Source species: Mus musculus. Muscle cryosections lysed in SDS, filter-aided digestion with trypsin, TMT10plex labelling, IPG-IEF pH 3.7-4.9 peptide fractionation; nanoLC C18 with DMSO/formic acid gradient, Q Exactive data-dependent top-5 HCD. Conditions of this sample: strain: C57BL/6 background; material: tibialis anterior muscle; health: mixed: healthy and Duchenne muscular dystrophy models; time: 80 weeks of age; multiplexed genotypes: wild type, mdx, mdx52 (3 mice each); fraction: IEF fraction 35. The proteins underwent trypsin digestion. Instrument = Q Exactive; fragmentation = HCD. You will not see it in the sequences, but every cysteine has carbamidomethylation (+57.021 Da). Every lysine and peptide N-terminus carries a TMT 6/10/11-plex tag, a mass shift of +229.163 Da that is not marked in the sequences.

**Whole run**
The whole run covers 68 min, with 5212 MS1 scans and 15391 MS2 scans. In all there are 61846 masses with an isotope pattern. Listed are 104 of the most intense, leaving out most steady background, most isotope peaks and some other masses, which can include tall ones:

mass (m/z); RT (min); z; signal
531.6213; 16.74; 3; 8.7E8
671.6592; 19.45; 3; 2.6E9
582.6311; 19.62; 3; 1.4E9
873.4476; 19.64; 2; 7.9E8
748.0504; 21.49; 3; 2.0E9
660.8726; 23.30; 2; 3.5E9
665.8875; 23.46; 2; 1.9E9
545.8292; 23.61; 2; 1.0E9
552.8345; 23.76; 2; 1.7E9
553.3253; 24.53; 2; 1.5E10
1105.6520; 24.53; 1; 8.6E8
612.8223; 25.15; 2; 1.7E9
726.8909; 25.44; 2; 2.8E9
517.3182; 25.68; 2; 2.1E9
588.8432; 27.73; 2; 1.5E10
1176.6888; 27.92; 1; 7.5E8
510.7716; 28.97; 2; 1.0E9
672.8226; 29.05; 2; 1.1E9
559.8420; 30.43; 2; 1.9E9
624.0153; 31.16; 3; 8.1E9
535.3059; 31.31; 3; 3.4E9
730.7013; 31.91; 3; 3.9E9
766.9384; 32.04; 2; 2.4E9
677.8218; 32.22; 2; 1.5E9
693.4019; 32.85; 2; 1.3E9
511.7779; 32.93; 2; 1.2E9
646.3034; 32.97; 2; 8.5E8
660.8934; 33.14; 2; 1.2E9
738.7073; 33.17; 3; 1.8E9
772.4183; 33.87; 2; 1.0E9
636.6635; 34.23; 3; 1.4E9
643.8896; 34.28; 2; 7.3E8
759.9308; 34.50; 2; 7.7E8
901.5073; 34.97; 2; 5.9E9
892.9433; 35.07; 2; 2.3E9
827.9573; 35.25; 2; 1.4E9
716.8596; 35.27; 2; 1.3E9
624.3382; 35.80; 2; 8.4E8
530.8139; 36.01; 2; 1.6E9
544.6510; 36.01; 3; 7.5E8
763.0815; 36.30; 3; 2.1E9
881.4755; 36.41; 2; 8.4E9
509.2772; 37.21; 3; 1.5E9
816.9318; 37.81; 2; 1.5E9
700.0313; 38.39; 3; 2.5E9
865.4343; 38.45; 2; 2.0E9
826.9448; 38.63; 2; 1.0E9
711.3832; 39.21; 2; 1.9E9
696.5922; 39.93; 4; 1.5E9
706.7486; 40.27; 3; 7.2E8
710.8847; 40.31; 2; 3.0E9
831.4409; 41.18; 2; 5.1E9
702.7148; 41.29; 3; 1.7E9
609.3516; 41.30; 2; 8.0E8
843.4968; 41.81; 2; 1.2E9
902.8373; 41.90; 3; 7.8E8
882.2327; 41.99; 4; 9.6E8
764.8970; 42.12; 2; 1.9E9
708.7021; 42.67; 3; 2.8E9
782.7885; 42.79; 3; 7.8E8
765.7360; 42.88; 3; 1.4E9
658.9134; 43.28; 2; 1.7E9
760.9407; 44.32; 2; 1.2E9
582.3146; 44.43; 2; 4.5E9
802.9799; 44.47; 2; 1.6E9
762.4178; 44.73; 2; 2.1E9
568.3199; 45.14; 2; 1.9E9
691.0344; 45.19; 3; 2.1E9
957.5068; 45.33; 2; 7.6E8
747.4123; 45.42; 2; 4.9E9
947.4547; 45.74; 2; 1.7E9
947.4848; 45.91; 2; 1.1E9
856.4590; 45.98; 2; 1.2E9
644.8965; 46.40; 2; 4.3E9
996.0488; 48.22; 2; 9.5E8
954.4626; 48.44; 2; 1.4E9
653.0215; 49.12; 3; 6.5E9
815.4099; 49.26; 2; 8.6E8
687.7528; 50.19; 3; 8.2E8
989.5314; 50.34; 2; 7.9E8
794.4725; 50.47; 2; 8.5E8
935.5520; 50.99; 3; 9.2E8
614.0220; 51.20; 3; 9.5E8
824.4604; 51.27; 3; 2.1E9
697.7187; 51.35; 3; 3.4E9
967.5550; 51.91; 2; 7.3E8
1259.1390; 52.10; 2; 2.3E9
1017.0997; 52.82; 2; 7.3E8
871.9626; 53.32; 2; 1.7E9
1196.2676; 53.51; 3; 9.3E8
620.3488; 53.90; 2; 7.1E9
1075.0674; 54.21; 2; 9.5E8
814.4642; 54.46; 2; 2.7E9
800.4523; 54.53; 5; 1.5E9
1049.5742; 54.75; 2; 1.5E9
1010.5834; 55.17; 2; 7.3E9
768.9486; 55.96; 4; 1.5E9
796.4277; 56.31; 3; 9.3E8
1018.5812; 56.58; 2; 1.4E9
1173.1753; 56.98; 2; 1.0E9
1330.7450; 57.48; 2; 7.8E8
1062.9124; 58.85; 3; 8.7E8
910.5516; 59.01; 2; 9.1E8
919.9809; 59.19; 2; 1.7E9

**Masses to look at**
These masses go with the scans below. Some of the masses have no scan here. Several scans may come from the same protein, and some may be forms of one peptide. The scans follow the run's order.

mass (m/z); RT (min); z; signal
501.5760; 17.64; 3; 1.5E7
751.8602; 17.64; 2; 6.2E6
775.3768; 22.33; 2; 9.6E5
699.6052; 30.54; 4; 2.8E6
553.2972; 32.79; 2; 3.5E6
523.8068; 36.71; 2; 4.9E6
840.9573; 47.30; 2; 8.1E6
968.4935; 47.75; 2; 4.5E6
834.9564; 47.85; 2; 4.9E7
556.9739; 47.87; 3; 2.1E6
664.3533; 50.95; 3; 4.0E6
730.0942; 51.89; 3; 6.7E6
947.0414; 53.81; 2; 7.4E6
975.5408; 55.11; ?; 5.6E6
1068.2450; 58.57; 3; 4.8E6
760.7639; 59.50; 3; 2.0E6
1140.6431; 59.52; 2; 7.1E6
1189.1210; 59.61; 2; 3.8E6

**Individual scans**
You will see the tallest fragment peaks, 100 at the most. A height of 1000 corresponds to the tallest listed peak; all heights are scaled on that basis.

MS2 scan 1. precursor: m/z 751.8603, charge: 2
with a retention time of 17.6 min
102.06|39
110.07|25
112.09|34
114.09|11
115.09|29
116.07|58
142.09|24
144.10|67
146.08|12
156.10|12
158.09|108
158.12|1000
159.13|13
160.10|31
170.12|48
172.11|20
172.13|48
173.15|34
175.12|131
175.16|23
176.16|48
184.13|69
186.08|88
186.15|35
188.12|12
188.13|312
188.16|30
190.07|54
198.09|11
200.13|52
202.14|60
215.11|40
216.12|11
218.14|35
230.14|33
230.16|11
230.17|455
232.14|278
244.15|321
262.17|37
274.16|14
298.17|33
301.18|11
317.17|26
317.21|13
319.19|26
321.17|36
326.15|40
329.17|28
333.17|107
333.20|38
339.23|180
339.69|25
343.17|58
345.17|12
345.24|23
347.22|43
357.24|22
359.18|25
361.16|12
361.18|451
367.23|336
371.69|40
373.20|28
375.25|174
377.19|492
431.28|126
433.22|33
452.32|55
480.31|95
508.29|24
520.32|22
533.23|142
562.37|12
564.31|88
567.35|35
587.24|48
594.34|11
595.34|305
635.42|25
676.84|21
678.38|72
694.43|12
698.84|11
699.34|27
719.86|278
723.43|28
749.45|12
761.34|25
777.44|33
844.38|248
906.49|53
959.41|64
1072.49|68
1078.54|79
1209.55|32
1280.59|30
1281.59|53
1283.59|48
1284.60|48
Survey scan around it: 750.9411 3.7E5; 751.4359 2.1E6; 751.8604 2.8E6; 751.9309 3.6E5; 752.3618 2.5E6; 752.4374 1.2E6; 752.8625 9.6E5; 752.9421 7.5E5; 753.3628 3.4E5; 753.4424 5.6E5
Identified fragments: 175.12 y1 +R, 232.14 y2 +G, 361.18 y3 +E, 533.23 y5 +GD, 761.34 y7 +VE, 367.23 b1 +H, 480.31 b2 +I, 595.34 b3 +D, 158.09 y1-NH3, 215.11 y2-NH3, 343.17 y3-H2O, 844.38 y8-CH4SO, 959.41 y9-CH4SO, 1072.49 y10-CH4SO, 678.38 b4-CH4SO, 777.44 b5-CH4SO, 906.49 b6-CH4SO, 1078.54 b8-CH4SO, 339.23 a1, 452.32 a2, 567.35 a3, 719.86 parent-CH4SO++, 102.06 E immonium, 110.07 H immonium, 112.09 R-NH3 immonium, 230.17 cleaved tag
ID: HIDM(ox)VEGDEGR 0.99

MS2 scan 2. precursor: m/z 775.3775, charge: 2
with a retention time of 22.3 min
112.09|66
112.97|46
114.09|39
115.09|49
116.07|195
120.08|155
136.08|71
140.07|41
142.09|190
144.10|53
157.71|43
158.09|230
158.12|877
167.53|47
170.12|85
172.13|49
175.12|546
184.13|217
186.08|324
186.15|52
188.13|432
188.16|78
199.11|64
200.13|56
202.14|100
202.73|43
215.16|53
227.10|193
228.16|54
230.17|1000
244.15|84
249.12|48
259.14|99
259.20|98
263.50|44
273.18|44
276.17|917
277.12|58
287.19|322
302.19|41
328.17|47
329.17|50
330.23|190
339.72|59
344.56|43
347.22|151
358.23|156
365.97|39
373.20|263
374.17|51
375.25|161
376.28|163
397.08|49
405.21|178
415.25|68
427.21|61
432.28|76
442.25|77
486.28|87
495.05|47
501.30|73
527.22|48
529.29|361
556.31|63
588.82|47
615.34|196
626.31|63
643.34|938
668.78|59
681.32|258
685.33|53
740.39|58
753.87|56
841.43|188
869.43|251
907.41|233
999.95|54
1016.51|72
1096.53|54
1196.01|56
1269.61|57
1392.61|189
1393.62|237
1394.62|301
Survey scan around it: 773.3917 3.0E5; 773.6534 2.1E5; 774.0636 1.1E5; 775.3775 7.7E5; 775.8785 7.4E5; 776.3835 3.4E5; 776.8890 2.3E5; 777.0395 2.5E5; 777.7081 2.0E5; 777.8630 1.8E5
Identified fragments: 175.12 y1 +R, 276.17 y2 +T, 405.21 y3 +E, 681.32 y5 +FE, 907.41 y7 +PE, 287.19 b1 +G, 358.23 b2 +A, 415.25 b3 +G, 529.29 b4 +N, 643.34 b5 +N, 740.39 b6 +P, 869.43 b7 +E, 1016.51 b8 +F, 158.09 y1-NH3, 259.14 y2-NH3, 626.31 b5-NH3, 259.20 a1, 330.23 a2, 501.30 a4, 615.34 a5, 841.43 a7, 374.17 PEF internal, 112.09 R-NH3 immonium, 120.08 F immonium, 230.17 cleaved tag
ID: GAGNNPEFEETR 0.99

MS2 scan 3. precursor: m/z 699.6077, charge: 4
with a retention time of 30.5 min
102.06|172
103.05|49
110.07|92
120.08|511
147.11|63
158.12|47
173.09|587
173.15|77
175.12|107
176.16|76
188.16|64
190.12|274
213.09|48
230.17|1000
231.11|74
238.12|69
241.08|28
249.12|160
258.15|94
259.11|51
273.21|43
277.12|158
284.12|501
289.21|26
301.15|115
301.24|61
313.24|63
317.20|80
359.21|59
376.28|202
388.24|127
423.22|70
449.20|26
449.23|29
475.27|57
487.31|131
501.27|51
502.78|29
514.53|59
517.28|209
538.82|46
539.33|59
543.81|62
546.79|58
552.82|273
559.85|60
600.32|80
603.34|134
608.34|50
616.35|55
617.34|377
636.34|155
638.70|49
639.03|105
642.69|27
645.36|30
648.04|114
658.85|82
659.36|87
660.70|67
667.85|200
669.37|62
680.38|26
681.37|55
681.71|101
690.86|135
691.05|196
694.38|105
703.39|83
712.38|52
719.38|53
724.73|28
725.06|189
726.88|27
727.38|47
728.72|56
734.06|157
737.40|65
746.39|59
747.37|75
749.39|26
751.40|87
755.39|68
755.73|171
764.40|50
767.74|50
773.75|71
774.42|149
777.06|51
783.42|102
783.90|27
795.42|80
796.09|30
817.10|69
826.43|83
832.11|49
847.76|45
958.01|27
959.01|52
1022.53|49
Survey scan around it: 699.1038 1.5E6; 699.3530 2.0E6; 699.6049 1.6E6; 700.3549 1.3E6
Identified fragments: none
ID: unassigned

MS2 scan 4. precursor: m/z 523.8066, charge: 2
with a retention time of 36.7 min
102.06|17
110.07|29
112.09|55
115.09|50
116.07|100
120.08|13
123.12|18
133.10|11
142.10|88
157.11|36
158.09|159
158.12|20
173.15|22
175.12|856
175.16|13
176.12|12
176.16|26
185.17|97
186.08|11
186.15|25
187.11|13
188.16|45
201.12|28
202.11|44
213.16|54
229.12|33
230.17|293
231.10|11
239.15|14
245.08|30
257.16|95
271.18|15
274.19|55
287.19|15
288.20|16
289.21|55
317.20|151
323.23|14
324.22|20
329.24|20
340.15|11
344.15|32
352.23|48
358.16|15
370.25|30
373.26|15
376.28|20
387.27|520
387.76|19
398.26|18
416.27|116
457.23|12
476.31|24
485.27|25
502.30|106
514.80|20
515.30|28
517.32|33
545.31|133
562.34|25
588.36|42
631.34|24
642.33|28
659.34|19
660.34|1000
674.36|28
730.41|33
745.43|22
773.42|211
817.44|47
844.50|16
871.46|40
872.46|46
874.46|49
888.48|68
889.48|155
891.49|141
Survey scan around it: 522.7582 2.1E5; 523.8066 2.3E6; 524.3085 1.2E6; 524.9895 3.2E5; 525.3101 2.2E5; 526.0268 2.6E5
Identified fragments: 175.12 y1 +R, 274.19 y2 +V, 387.27 y3 +L, 502.30 y4 +D, 631.34 y5 +E, 730.41 y6 +V, 317.20 b1 +S, 416.27 b2 +V, 545.31 b3 +E, 660.34 b4 +D, 773.42 b5 +L, 157.11 y1-H2O, 158.09 y1-NH3, 257.16 y2-NH3, 370.25 y3-NH3, 485.27 y4-NH3, 398.26 b2-H2O, 642.33 b4-H2O, 289.21 a1, 517.32 a3, 745.43 a5, 514.80 parent-H2O++, 185.17 LV-CO internal, 201.12 VE-CO internal, 213.16 LV internal, 229.12 VE internal, 245.08 ED internal, 340.15 EDL-H2O internal, 344.15 VED internal, 358.16 EDL internal, 457.23 VEDL internal, 102.06 E immonium, 112.09 R-NH3 immonium, 230.17 cleaved tag
ID: SVEDLVR 0.99

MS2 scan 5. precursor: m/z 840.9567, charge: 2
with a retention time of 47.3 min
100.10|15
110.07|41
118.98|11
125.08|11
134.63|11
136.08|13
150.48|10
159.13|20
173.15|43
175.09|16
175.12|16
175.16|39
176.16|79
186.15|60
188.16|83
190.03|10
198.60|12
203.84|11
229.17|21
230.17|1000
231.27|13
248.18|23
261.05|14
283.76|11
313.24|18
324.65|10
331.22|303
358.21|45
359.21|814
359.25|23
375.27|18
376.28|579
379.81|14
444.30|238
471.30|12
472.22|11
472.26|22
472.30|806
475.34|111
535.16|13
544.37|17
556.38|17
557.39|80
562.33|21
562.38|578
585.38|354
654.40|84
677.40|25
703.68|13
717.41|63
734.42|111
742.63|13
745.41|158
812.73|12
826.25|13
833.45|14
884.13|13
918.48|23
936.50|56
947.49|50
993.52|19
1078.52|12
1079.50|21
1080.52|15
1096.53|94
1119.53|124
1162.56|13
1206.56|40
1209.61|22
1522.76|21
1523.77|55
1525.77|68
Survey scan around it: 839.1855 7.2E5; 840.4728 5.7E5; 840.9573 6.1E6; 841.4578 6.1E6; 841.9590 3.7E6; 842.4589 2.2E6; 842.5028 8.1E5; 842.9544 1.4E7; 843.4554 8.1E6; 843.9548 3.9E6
Identified fragments: 376.28 y1 +K, 475.34 y2 +V, 562.38 y3 +S, 677.40 y4 +D, 734.42 y5 +G, 936.50 y6 +W(ox), 1096.53 y7 +C, 1209.61 y8 +I, 359.21 b1 +E, 472.30 b2 +L, 585.38 b3 +I, 745.41 b4 +C, 947.49 b5 +W(ox), 1119.53 b7 +GD, 1206.56 b8 +S, 359.25 y1-NH3, 544.37 y3-H2O, 918.48 y6-H2O, 1078.52 y7-H2O, 1079.50 y7-NH3, 331.22 a1, 444.30 a2, 557.39 a3, 717.41 a4, 535.16 CW(ox)GD internal, 230.17 cleaved tag
ID: ELICW(ox)GDSVK 0.90

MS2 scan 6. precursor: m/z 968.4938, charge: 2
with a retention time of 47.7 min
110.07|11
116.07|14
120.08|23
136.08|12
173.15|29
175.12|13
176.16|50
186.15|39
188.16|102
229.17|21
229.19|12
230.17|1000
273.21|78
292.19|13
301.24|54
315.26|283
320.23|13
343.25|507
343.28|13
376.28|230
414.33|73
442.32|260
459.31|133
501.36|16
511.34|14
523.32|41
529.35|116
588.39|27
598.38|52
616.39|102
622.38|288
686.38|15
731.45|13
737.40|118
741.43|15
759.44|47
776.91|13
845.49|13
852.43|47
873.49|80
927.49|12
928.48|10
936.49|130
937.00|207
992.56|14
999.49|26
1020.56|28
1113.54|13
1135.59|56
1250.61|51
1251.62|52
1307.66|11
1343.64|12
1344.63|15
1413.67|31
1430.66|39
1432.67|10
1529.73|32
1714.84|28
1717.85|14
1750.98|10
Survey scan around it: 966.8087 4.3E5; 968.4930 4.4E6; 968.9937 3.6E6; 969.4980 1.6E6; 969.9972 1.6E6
Identified fragments: 376.28 y1 +K, 523.32 y2 +M(ox), 686.38 y3 +Y, 343.25 b1 +L, 442.32 b2 +V, 529.35 b3 +S, 616.39 b4 +S, 759.44 b5 +E(me), 873.49 b6 +N, 1020.56 b7 +F, 1135.59 b8 +D, 1250.61 b9 +D, 1413.67 b10 +Y, 459.31 y2-CH4SO, 622.38 y3-CH4SO, 737.40 y4-CH4SO, 852.43 y5-CH4SO, 999.49 y6-CH4SO, 1113.54 y7-CH4SO, 1343.64 y9-CH4SO, 1430.66 y10-CH4SO, 1529.73 y11-CH4SO, 511.34 b3-H2O, 598.38 b4-H2O, 741.43 b5-H2O, 315.26 a1, 414.33 a2, 501.36 a3, 588.39 a4, 731.45 a5, 845.49 a6, 992.56 a7, 936.49 parent-CH4SO++, 120.08 F immonium, 136.08 Y immonium, 230.17 cleaved tag, 937.00 parent-CH4SO++ 13C, 1251.62 b9 13C, 1344.63 y9-CH4SO 13C
ID: LVSSE(me)NFDDYM(ox)K 0.90

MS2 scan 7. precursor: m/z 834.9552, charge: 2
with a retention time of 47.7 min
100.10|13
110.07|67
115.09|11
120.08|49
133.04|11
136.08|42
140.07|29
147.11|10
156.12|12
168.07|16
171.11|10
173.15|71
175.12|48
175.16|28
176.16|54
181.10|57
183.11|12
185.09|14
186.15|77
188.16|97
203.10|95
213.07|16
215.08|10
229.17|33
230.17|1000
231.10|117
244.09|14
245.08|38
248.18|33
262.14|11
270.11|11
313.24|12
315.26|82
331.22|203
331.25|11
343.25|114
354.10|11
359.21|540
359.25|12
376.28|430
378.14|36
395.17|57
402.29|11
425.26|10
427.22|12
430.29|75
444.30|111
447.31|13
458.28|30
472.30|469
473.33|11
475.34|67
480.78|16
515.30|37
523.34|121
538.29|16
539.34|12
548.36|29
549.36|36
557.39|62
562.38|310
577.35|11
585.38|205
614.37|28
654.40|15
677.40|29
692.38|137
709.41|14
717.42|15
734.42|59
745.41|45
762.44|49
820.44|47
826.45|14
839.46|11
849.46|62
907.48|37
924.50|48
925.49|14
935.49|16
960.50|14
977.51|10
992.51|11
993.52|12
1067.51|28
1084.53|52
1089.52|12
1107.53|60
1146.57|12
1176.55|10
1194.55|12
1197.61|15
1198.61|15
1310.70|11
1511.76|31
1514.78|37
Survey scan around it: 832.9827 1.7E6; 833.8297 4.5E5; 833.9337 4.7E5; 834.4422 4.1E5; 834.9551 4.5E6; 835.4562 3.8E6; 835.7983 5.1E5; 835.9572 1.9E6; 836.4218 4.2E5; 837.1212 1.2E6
Relative to scan 5, the neutral mass is about 12.00 Da lighter. Recurring here: that scan's b2, b3, b4, y1, y2, y3, y4 and y5. Moved by the same mass: that scan's b5 to 935.49, b7 to 1107.53, y6 to 924.50, y7 to 1084.53, y8 to 1197.61.
Identified fragments: 376.28 y1 +K, 475.34 y2 +V, 562.38 y3 +S, 677.40 y4 +D, 734.42 y5 +G, 924.50 y6 +W(kyn), 1084.53 y7 +C, 1197.61 y8 +I, 1310.70 y9 +L, 359.21 b1 +E, 472.30 b2 +L, 585.38 b3 +I, 745.41 b4 +C, 935.49 b5 +W(kyn), 992.51 b6 +G, 1107.53 b7 +D, 359.25 y1-NH3, 907.48 y6-NH3, 1067.51 y7-NH3, 1089.52 b7-H2O, 1176.55 b8-H2O, 331.22 a1, 444.30 a2, 557.39 a3, 717.42 a4, 826.45 parent-NH3++, 133.04 C(cam) immonium, 230.17 cleaved tag, 993.52 b6 13C, 1198.61 y8 13C
ID: ELICW(kyn)GDSVK 0.90

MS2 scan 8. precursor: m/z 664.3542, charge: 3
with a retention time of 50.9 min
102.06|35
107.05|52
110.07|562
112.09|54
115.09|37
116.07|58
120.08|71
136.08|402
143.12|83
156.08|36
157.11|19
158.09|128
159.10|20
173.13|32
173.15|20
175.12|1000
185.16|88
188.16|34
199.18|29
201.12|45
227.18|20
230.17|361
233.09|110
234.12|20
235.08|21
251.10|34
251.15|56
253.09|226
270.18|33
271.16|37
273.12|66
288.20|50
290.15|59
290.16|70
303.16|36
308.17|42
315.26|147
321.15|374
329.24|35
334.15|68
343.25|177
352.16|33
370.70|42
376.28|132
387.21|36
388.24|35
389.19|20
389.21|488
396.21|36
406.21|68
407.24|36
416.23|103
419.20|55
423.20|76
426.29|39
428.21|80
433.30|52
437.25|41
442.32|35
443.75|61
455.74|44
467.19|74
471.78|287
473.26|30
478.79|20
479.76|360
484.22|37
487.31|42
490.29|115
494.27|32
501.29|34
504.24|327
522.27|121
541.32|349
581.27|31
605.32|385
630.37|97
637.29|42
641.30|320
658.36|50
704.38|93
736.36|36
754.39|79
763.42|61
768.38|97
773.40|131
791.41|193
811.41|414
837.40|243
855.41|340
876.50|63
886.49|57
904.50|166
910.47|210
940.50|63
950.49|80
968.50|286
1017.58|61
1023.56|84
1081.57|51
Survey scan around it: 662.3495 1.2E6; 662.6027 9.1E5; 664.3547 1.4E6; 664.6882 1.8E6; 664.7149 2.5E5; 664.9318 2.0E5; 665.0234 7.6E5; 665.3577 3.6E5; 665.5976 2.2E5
Identified fragments: 175.12 y1 +R, 290.15 y2 +D, 389.21 y3 +V, 504.24 y4 +D, 641.30 y5 +H, 321.15 y5++, 754.39 y6 +I, 811.41 y7 +G, 406.21 y7++, 910.47 y8 +V, 455.74 y8++, 1023.56 y9 +L, 343.25 b1 +I, 490.29 b2 +M(ox), 605.32 b3 +D, 768.38 b4 +Y, 855.41 b5 +S, 968.50 b6 +L, 1081.57 b7 +L, 157.11 y1-H2O, 158.09 y1-NH3, 273.12 y2-NH3, 426.29 b2-CH4SO, 541.32 b3-CH4SO, 704.38 b4-CH4SO, 791.41 b5-CH4SO, 837.40 b5-H2O, 904.50 b6-CH4SO, 950.49 b6-H2O, 1017.58 b7-CH4SO, 315.26 a1, 940.50 a6, 173.13 SL-CO internal, 199.18 LL-CO internal, 201.12 SL internal, 227.18 LL internal, 233.09 YS-H2O internal, 251.10 YS internal, 251.15 IH internal, 253.09 HD internal, 270.18 LVG internal, 308.17 GIH internal, 352.16 HDV internal, 407.24 VGIH internal, 423.20 GIHD internal, 467.19 HDVD internal, 110.07 H immonium, 112.09 R-NH3 immonium, 136.08 Y immonium, 230.17 cleaved tag
ID: IM(ox)DYSLLVGIHDVDR 0.99

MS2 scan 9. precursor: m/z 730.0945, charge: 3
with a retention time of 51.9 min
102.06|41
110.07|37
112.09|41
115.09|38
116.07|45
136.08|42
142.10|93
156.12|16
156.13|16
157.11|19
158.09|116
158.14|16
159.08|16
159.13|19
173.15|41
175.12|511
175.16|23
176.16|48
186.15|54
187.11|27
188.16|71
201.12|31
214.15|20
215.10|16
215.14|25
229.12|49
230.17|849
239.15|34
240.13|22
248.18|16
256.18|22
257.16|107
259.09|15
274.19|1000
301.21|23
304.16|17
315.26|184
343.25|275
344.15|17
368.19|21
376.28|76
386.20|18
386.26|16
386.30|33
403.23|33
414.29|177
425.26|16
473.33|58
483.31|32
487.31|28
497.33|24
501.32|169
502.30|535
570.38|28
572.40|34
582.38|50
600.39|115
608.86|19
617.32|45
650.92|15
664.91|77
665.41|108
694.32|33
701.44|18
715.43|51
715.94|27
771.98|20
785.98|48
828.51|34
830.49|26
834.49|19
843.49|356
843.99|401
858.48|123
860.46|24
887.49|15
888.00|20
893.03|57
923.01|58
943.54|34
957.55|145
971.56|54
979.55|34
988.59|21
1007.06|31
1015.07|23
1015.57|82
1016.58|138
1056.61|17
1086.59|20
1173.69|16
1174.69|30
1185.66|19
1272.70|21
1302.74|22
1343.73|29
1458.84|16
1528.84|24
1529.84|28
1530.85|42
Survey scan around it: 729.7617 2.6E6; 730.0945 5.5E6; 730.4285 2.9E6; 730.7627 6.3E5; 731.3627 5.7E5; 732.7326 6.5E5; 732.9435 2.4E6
Identified fragments: none
ID: unknown

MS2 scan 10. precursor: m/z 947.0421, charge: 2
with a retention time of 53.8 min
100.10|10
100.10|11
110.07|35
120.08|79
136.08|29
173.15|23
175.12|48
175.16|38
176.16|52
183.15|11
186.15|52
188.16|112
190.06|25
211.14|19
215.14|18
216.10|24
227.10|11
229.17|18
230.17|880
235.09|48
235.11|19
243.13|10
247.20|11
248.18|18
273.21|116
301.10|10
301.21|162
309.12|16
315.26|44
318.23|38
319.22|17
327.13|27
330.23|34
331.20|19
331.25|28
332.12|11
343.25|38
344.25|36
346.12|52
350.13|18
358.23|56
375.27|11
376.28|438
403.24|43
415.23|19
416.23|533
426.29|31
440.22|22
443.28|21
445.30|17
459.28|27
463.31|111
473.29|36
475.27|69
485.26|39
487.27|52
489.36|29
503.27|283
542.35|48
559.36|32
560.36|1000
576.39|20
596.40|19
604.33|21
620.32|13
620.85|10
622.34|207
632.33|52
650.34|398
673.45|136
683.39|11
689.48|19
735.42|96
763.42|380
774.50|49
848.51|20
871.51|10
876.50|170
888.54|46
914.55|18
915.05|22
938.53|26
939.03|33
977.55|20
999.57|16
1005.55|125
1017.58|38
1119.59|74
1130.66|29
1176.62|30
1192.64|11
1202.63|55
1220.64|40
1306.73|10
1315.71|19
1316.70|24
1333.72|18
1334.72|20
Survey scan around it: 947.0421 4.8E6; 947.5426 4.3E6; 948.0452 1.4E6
Identified fragments: 376.28 y1 +K, 463.31 y2 +S, 560.36 y3 +P, 673.45 y4 +L, 774.50 y5 +T, 888.54 y6 +N, 1017.58 y7 +E, 1130.66 y8 +L, 301.21 b1 +A, 416.23 b2 +D, 503.27 b3 +S, 650.34 b4 +F, 763.42 b5 +L, 876.50 b6 +L, 1005.55 b7 +E, 1119.59 b8 +N, 1220.64 b9 +T, 1333.72 b10 +L, 445.30 y2-H2O, 542.35 y3-H2O, 871.51 y6-NH3, 999.57 y7-H2O, 485.26 b3-H2O, 632.33 b4-H2O, 1202.63 b9-H2O, 1315.71 b10-H2O, 1316.70 b10-NH3, 273.21 a1, 475.27 a3, 622.34 a4, 735.42 a5, 848.51 a6, 977.55 a7, 1192.64 a9, 938.53 parent-NH3++, 183.15 LP-CO internal, 211.14 LP internal, 215.14 TL internal, 216.10 NT internal, 235.11 SF internal, 243.13 LE internal, 332.12 DSF-H2O internal, 350.13 DSF internal, 120.08 F immonium, 230.17 cleaved tag, 939.03 parent-NH3++ 13C, 1334.72 b10 13C
ID: ADSFLLENTLPSK 0.99

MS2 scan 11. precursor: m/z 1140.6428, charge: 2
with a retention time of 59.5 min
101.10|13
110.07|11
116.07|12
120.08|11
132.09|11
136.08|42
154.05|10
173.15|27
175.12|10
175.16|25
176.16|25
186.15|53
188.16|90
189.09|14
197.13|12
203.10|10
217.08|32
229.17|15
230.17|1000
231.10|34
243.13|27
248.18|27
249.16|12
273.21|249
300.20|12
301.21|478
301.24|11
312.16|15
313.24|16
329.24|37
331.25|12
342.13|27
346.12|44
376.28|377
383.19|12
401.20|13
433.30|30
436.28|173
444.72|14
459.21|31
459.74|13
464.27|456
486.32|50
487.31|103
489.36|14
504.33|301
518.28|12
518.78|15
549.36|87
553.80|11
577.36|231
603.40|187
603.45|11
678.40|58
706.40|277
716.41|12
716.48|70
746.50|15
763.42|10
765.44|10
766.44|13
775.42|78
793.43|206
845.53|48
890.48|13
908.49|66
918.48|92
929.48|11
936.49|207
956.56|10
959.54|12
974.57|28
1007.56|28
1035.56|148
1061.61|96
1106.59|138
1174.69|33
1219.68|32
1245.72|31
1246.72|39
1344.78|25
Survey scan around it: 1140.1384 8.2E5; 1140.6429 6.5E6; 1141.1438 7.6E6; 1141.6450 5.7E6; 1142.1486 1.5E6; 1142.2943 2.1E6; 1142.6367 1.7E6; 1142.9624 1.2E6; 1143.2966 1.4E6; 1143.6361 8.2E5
Identified fragments: 376.28 y1 +K, 504.33 y2 +Q, 603.40 y3 +V, 716.48 y4 +L, 845.53 y5 +E, 974.57 y6 +E, 1061.61 y7 +S, 1174.69 y8 +I, 1245.72 y9 +A, 1344.78 y10 +V, 301.21 b1 +A, 464.27 b2 +Y, 577.36 b3 +L, 706.40 b4 +E, 793.43 b5 +S, 936.49 b6 +E(me), 1035.56 b7 +V, 1106.59 b8 +A, 1219.68 b9 +I, 486.32 y2-H2O, 487.31 y2-NH3, 956.56 y6-H2O, 775.42 b5-H2O, 918.48 b6-H2O, 273.21 a1, 436.28 a2, 549.36 a3, 678.40 a4, 765.44 a5, 908.49 a6, 1007.56 a7, 189.09 ES-CO internal, 203.10 SE(me)-CO internal, 217.08 ES internal, 231.10 SE(me) internal, 243.13 LE internal, 346.12 SEE internal, 401.20 SE(me)VA internal, 459.21 ESE(me)V internal, 136.08 Y immonium, 230.17 cleaved tag, 1246.72 y9 13C
ID: AYLESE(me)VAISEELVQK 0.90

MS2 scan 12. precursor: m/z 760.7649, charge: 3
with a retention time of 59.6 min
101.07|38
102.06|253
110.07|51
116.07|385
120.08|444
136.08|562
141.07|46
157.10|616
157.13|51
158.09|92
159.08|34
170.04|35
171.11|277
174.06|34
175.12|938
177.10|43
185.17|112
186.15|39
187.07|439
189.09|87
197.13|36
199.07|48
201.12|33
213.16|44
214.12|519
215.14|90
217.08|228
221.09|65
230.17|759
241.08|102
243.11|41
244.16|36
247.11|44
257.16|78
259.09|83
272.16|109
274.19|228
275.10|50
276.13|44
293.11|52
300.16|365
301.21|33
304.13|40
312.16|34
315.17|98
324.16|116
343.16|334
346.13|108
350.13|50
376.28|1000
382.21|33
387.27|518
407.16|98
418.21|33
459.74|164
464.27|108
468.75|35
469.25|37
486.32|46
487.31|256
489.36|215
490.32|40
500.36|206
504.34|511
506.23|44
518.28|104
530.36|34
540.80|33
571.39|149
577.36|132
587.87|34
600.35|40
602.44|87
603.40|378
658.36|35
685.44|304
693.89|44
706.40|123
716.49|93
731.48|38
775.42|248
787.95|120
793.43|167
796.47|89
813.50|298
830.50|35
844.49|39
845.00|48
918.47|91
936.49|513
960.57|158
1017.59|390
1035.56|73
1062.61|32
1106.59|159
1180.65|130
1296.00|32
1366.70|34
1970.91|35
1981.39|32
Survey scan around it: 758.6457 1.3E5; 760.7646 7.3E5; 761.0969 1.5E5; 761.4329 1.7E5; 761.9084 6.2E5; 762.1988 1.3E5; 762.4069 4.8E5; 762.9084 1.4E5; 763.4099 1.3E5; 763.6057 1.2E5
The same neutral mass as scan 11, at another charge and at about the same time. Shared peaks include scan 11's b5, b6, b7, b8, y1, y2, y3 and y4.
Identified fragments: 376.28 y1 +K, 504.34 y2 +Q, 603.40 y3 +V, 716.49 y4 +L, 787.95 y12++, 301.21 b1 +A, 464.27 b2 +Y, 577.36 b3 +L, 706.40 b4 +E, 793.43 b5 +S, 936.49 b6 +E(me), 1035.56 b7 +V, 1106.59 b8 +A, 486.32 y2-H2O, 487.31 y2-NH3, 244.16 y2-NH3++, 775.42 b5-H2O, 918.47 b6-H2O, 272.16 AIS internal, 346.13 SEE internal, 101.07 Q immonium, 102.06 E immonium, 136.08 Y immonium, 230.17 cleaved tag
ID: AYLESE(me)VAISEELVQK 0.90

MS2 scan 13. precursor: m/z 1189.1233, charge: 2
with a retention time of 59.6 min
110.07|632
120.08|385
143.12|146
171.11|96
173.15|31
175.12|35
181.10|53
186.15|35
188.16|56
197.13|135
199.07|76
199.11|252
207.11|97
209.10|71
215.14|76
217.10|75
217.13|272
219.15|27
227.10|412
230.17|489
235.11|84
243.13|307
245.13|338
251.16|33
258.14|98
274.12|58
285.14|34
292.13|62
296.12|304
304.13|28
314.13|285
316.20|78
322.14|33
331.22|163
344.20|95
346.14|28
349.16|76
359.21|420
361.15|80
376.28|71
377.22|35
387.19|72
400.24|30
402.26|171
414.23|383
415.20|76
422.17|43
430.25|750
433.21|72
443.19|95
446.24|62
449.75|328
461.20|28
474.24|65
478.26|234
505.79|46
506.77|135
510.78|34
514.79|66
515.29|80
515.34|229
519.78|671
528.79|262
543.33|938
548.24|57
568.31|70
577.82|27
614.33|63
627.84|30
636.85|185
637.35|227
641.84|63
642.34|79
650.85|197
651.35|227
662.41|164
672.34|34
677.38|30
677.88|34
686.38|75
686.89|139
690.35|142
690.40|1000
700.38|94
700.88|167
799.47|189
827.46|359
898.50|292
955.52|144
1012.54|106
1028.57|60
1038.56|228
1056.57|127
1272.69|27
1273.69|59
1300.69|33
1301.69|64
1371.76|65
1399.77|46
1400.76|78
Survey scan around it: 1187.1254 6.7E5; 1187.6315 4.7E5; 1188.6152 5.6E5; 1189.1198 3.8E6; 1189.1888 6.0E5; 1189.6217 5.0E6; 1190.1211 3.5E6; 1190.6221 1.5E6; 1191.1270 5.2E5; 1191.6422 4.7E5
Identified fragments: 359.21 b1 +E, 430.25 b2 +A, 543.33 b3 +I, 690.40 b4 +F, 827.46 b5 +H, 898.50 b6 +A, 955.52 b7 +G, 1056.57 b8 +T, 1300.69 b10 +PF, 650.85 b10++, 1399.77 b11 +V, 700.38 b11++, 243.13 y2-H2O, 1038.56 b8-H2O, 641.84 b10-H2O++, 331.22 a1, 402.26 a2, 515.34 a3, 662.41 a4, 799.47 a5, 1028.57 a8, 1272.69 a10, 1371.76 a11, 143.12 GL-CO internal, 171.11 GL internal, 181.10 TP-H2O internal, 197.13 VP internal, 199.11 TP internal, 207.11 SF-CO internal, 209.10 HA internal, 217.10 SF-H2O internal, 217.13 PF-CO internal, 227.10 PE internal, 235.11 SF internal, 245.13 PF internal, 258.14 SGL internal, 274.12 FSG-H2O internal, 285.14 FH internal, 292.13 FSG internal, 296.12 PES-H2O internal, 304.13 SFS-H2O internal, 314.13 PES internal, 322.14 SFS internal, 344.20 PFV internal, 387.19 SGLE internal, 461.20 PESF internal, 548.24 PESFS internal, 110.07 H immonium, 120.08 F immonium, 230.17 cleaved tag, 642.34 b10-H2O++ 13C, 651.35 b10++ 13C, 1400.76 b11 13C
ID: EAIFHAGTPFVPESFSGLEL 0.99

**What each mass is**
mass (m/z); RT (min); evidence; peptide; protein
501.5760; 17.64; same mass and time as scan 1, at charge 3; HIDM(ox)VEGDEGR; Hk2
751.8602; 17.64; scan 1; HIDM(ox)VEGDEGR; Hk2
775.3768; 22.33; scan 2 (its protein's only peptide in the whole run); GAGNNPEFEETR; Limd1 (rests on one peptide)
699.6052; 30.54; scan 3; not assigned; -
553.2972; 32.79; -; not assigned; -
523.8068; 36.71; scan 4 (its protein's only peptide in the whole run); SVEDLVR; Eepd1 (rests on one peptide)
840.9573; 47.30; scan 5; ELICW(ox)GDSVK; Agl
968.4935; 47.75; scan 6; LVSSE(me)NFDDYM(ox)K; Fabp4
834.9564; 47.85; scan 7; ELICW(kyn)GDSVK; Agl
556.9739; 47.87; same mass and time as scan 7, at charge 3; ELICW(kyn)GDSVK; Agl
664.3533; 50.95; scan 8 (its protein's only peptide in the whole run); IM(ox)DYSLLVGIHDVDR; Pip4k2b (rests on one peptide)
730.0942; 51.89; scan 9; not assigned; -
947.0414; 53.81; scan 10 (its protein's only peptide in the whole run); ADSFLLENTLPSK; C5 (rests on one peptide)
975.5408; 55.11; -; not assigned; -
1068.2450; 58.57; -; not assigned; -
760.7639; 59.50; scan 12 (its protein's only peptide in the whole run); AYLESE(me)VAISEELVQK; Rtn4 (rests on one peptide)
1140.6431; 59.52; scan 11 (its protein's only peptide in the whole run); AYLESE(me)VAISEELVQK; Rtn4 (rests on one peptide)
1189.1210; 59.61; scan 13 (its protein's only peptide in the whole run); EAIFHAGTPFVPESFSGLEL; Myoz3 (rests on one peptide)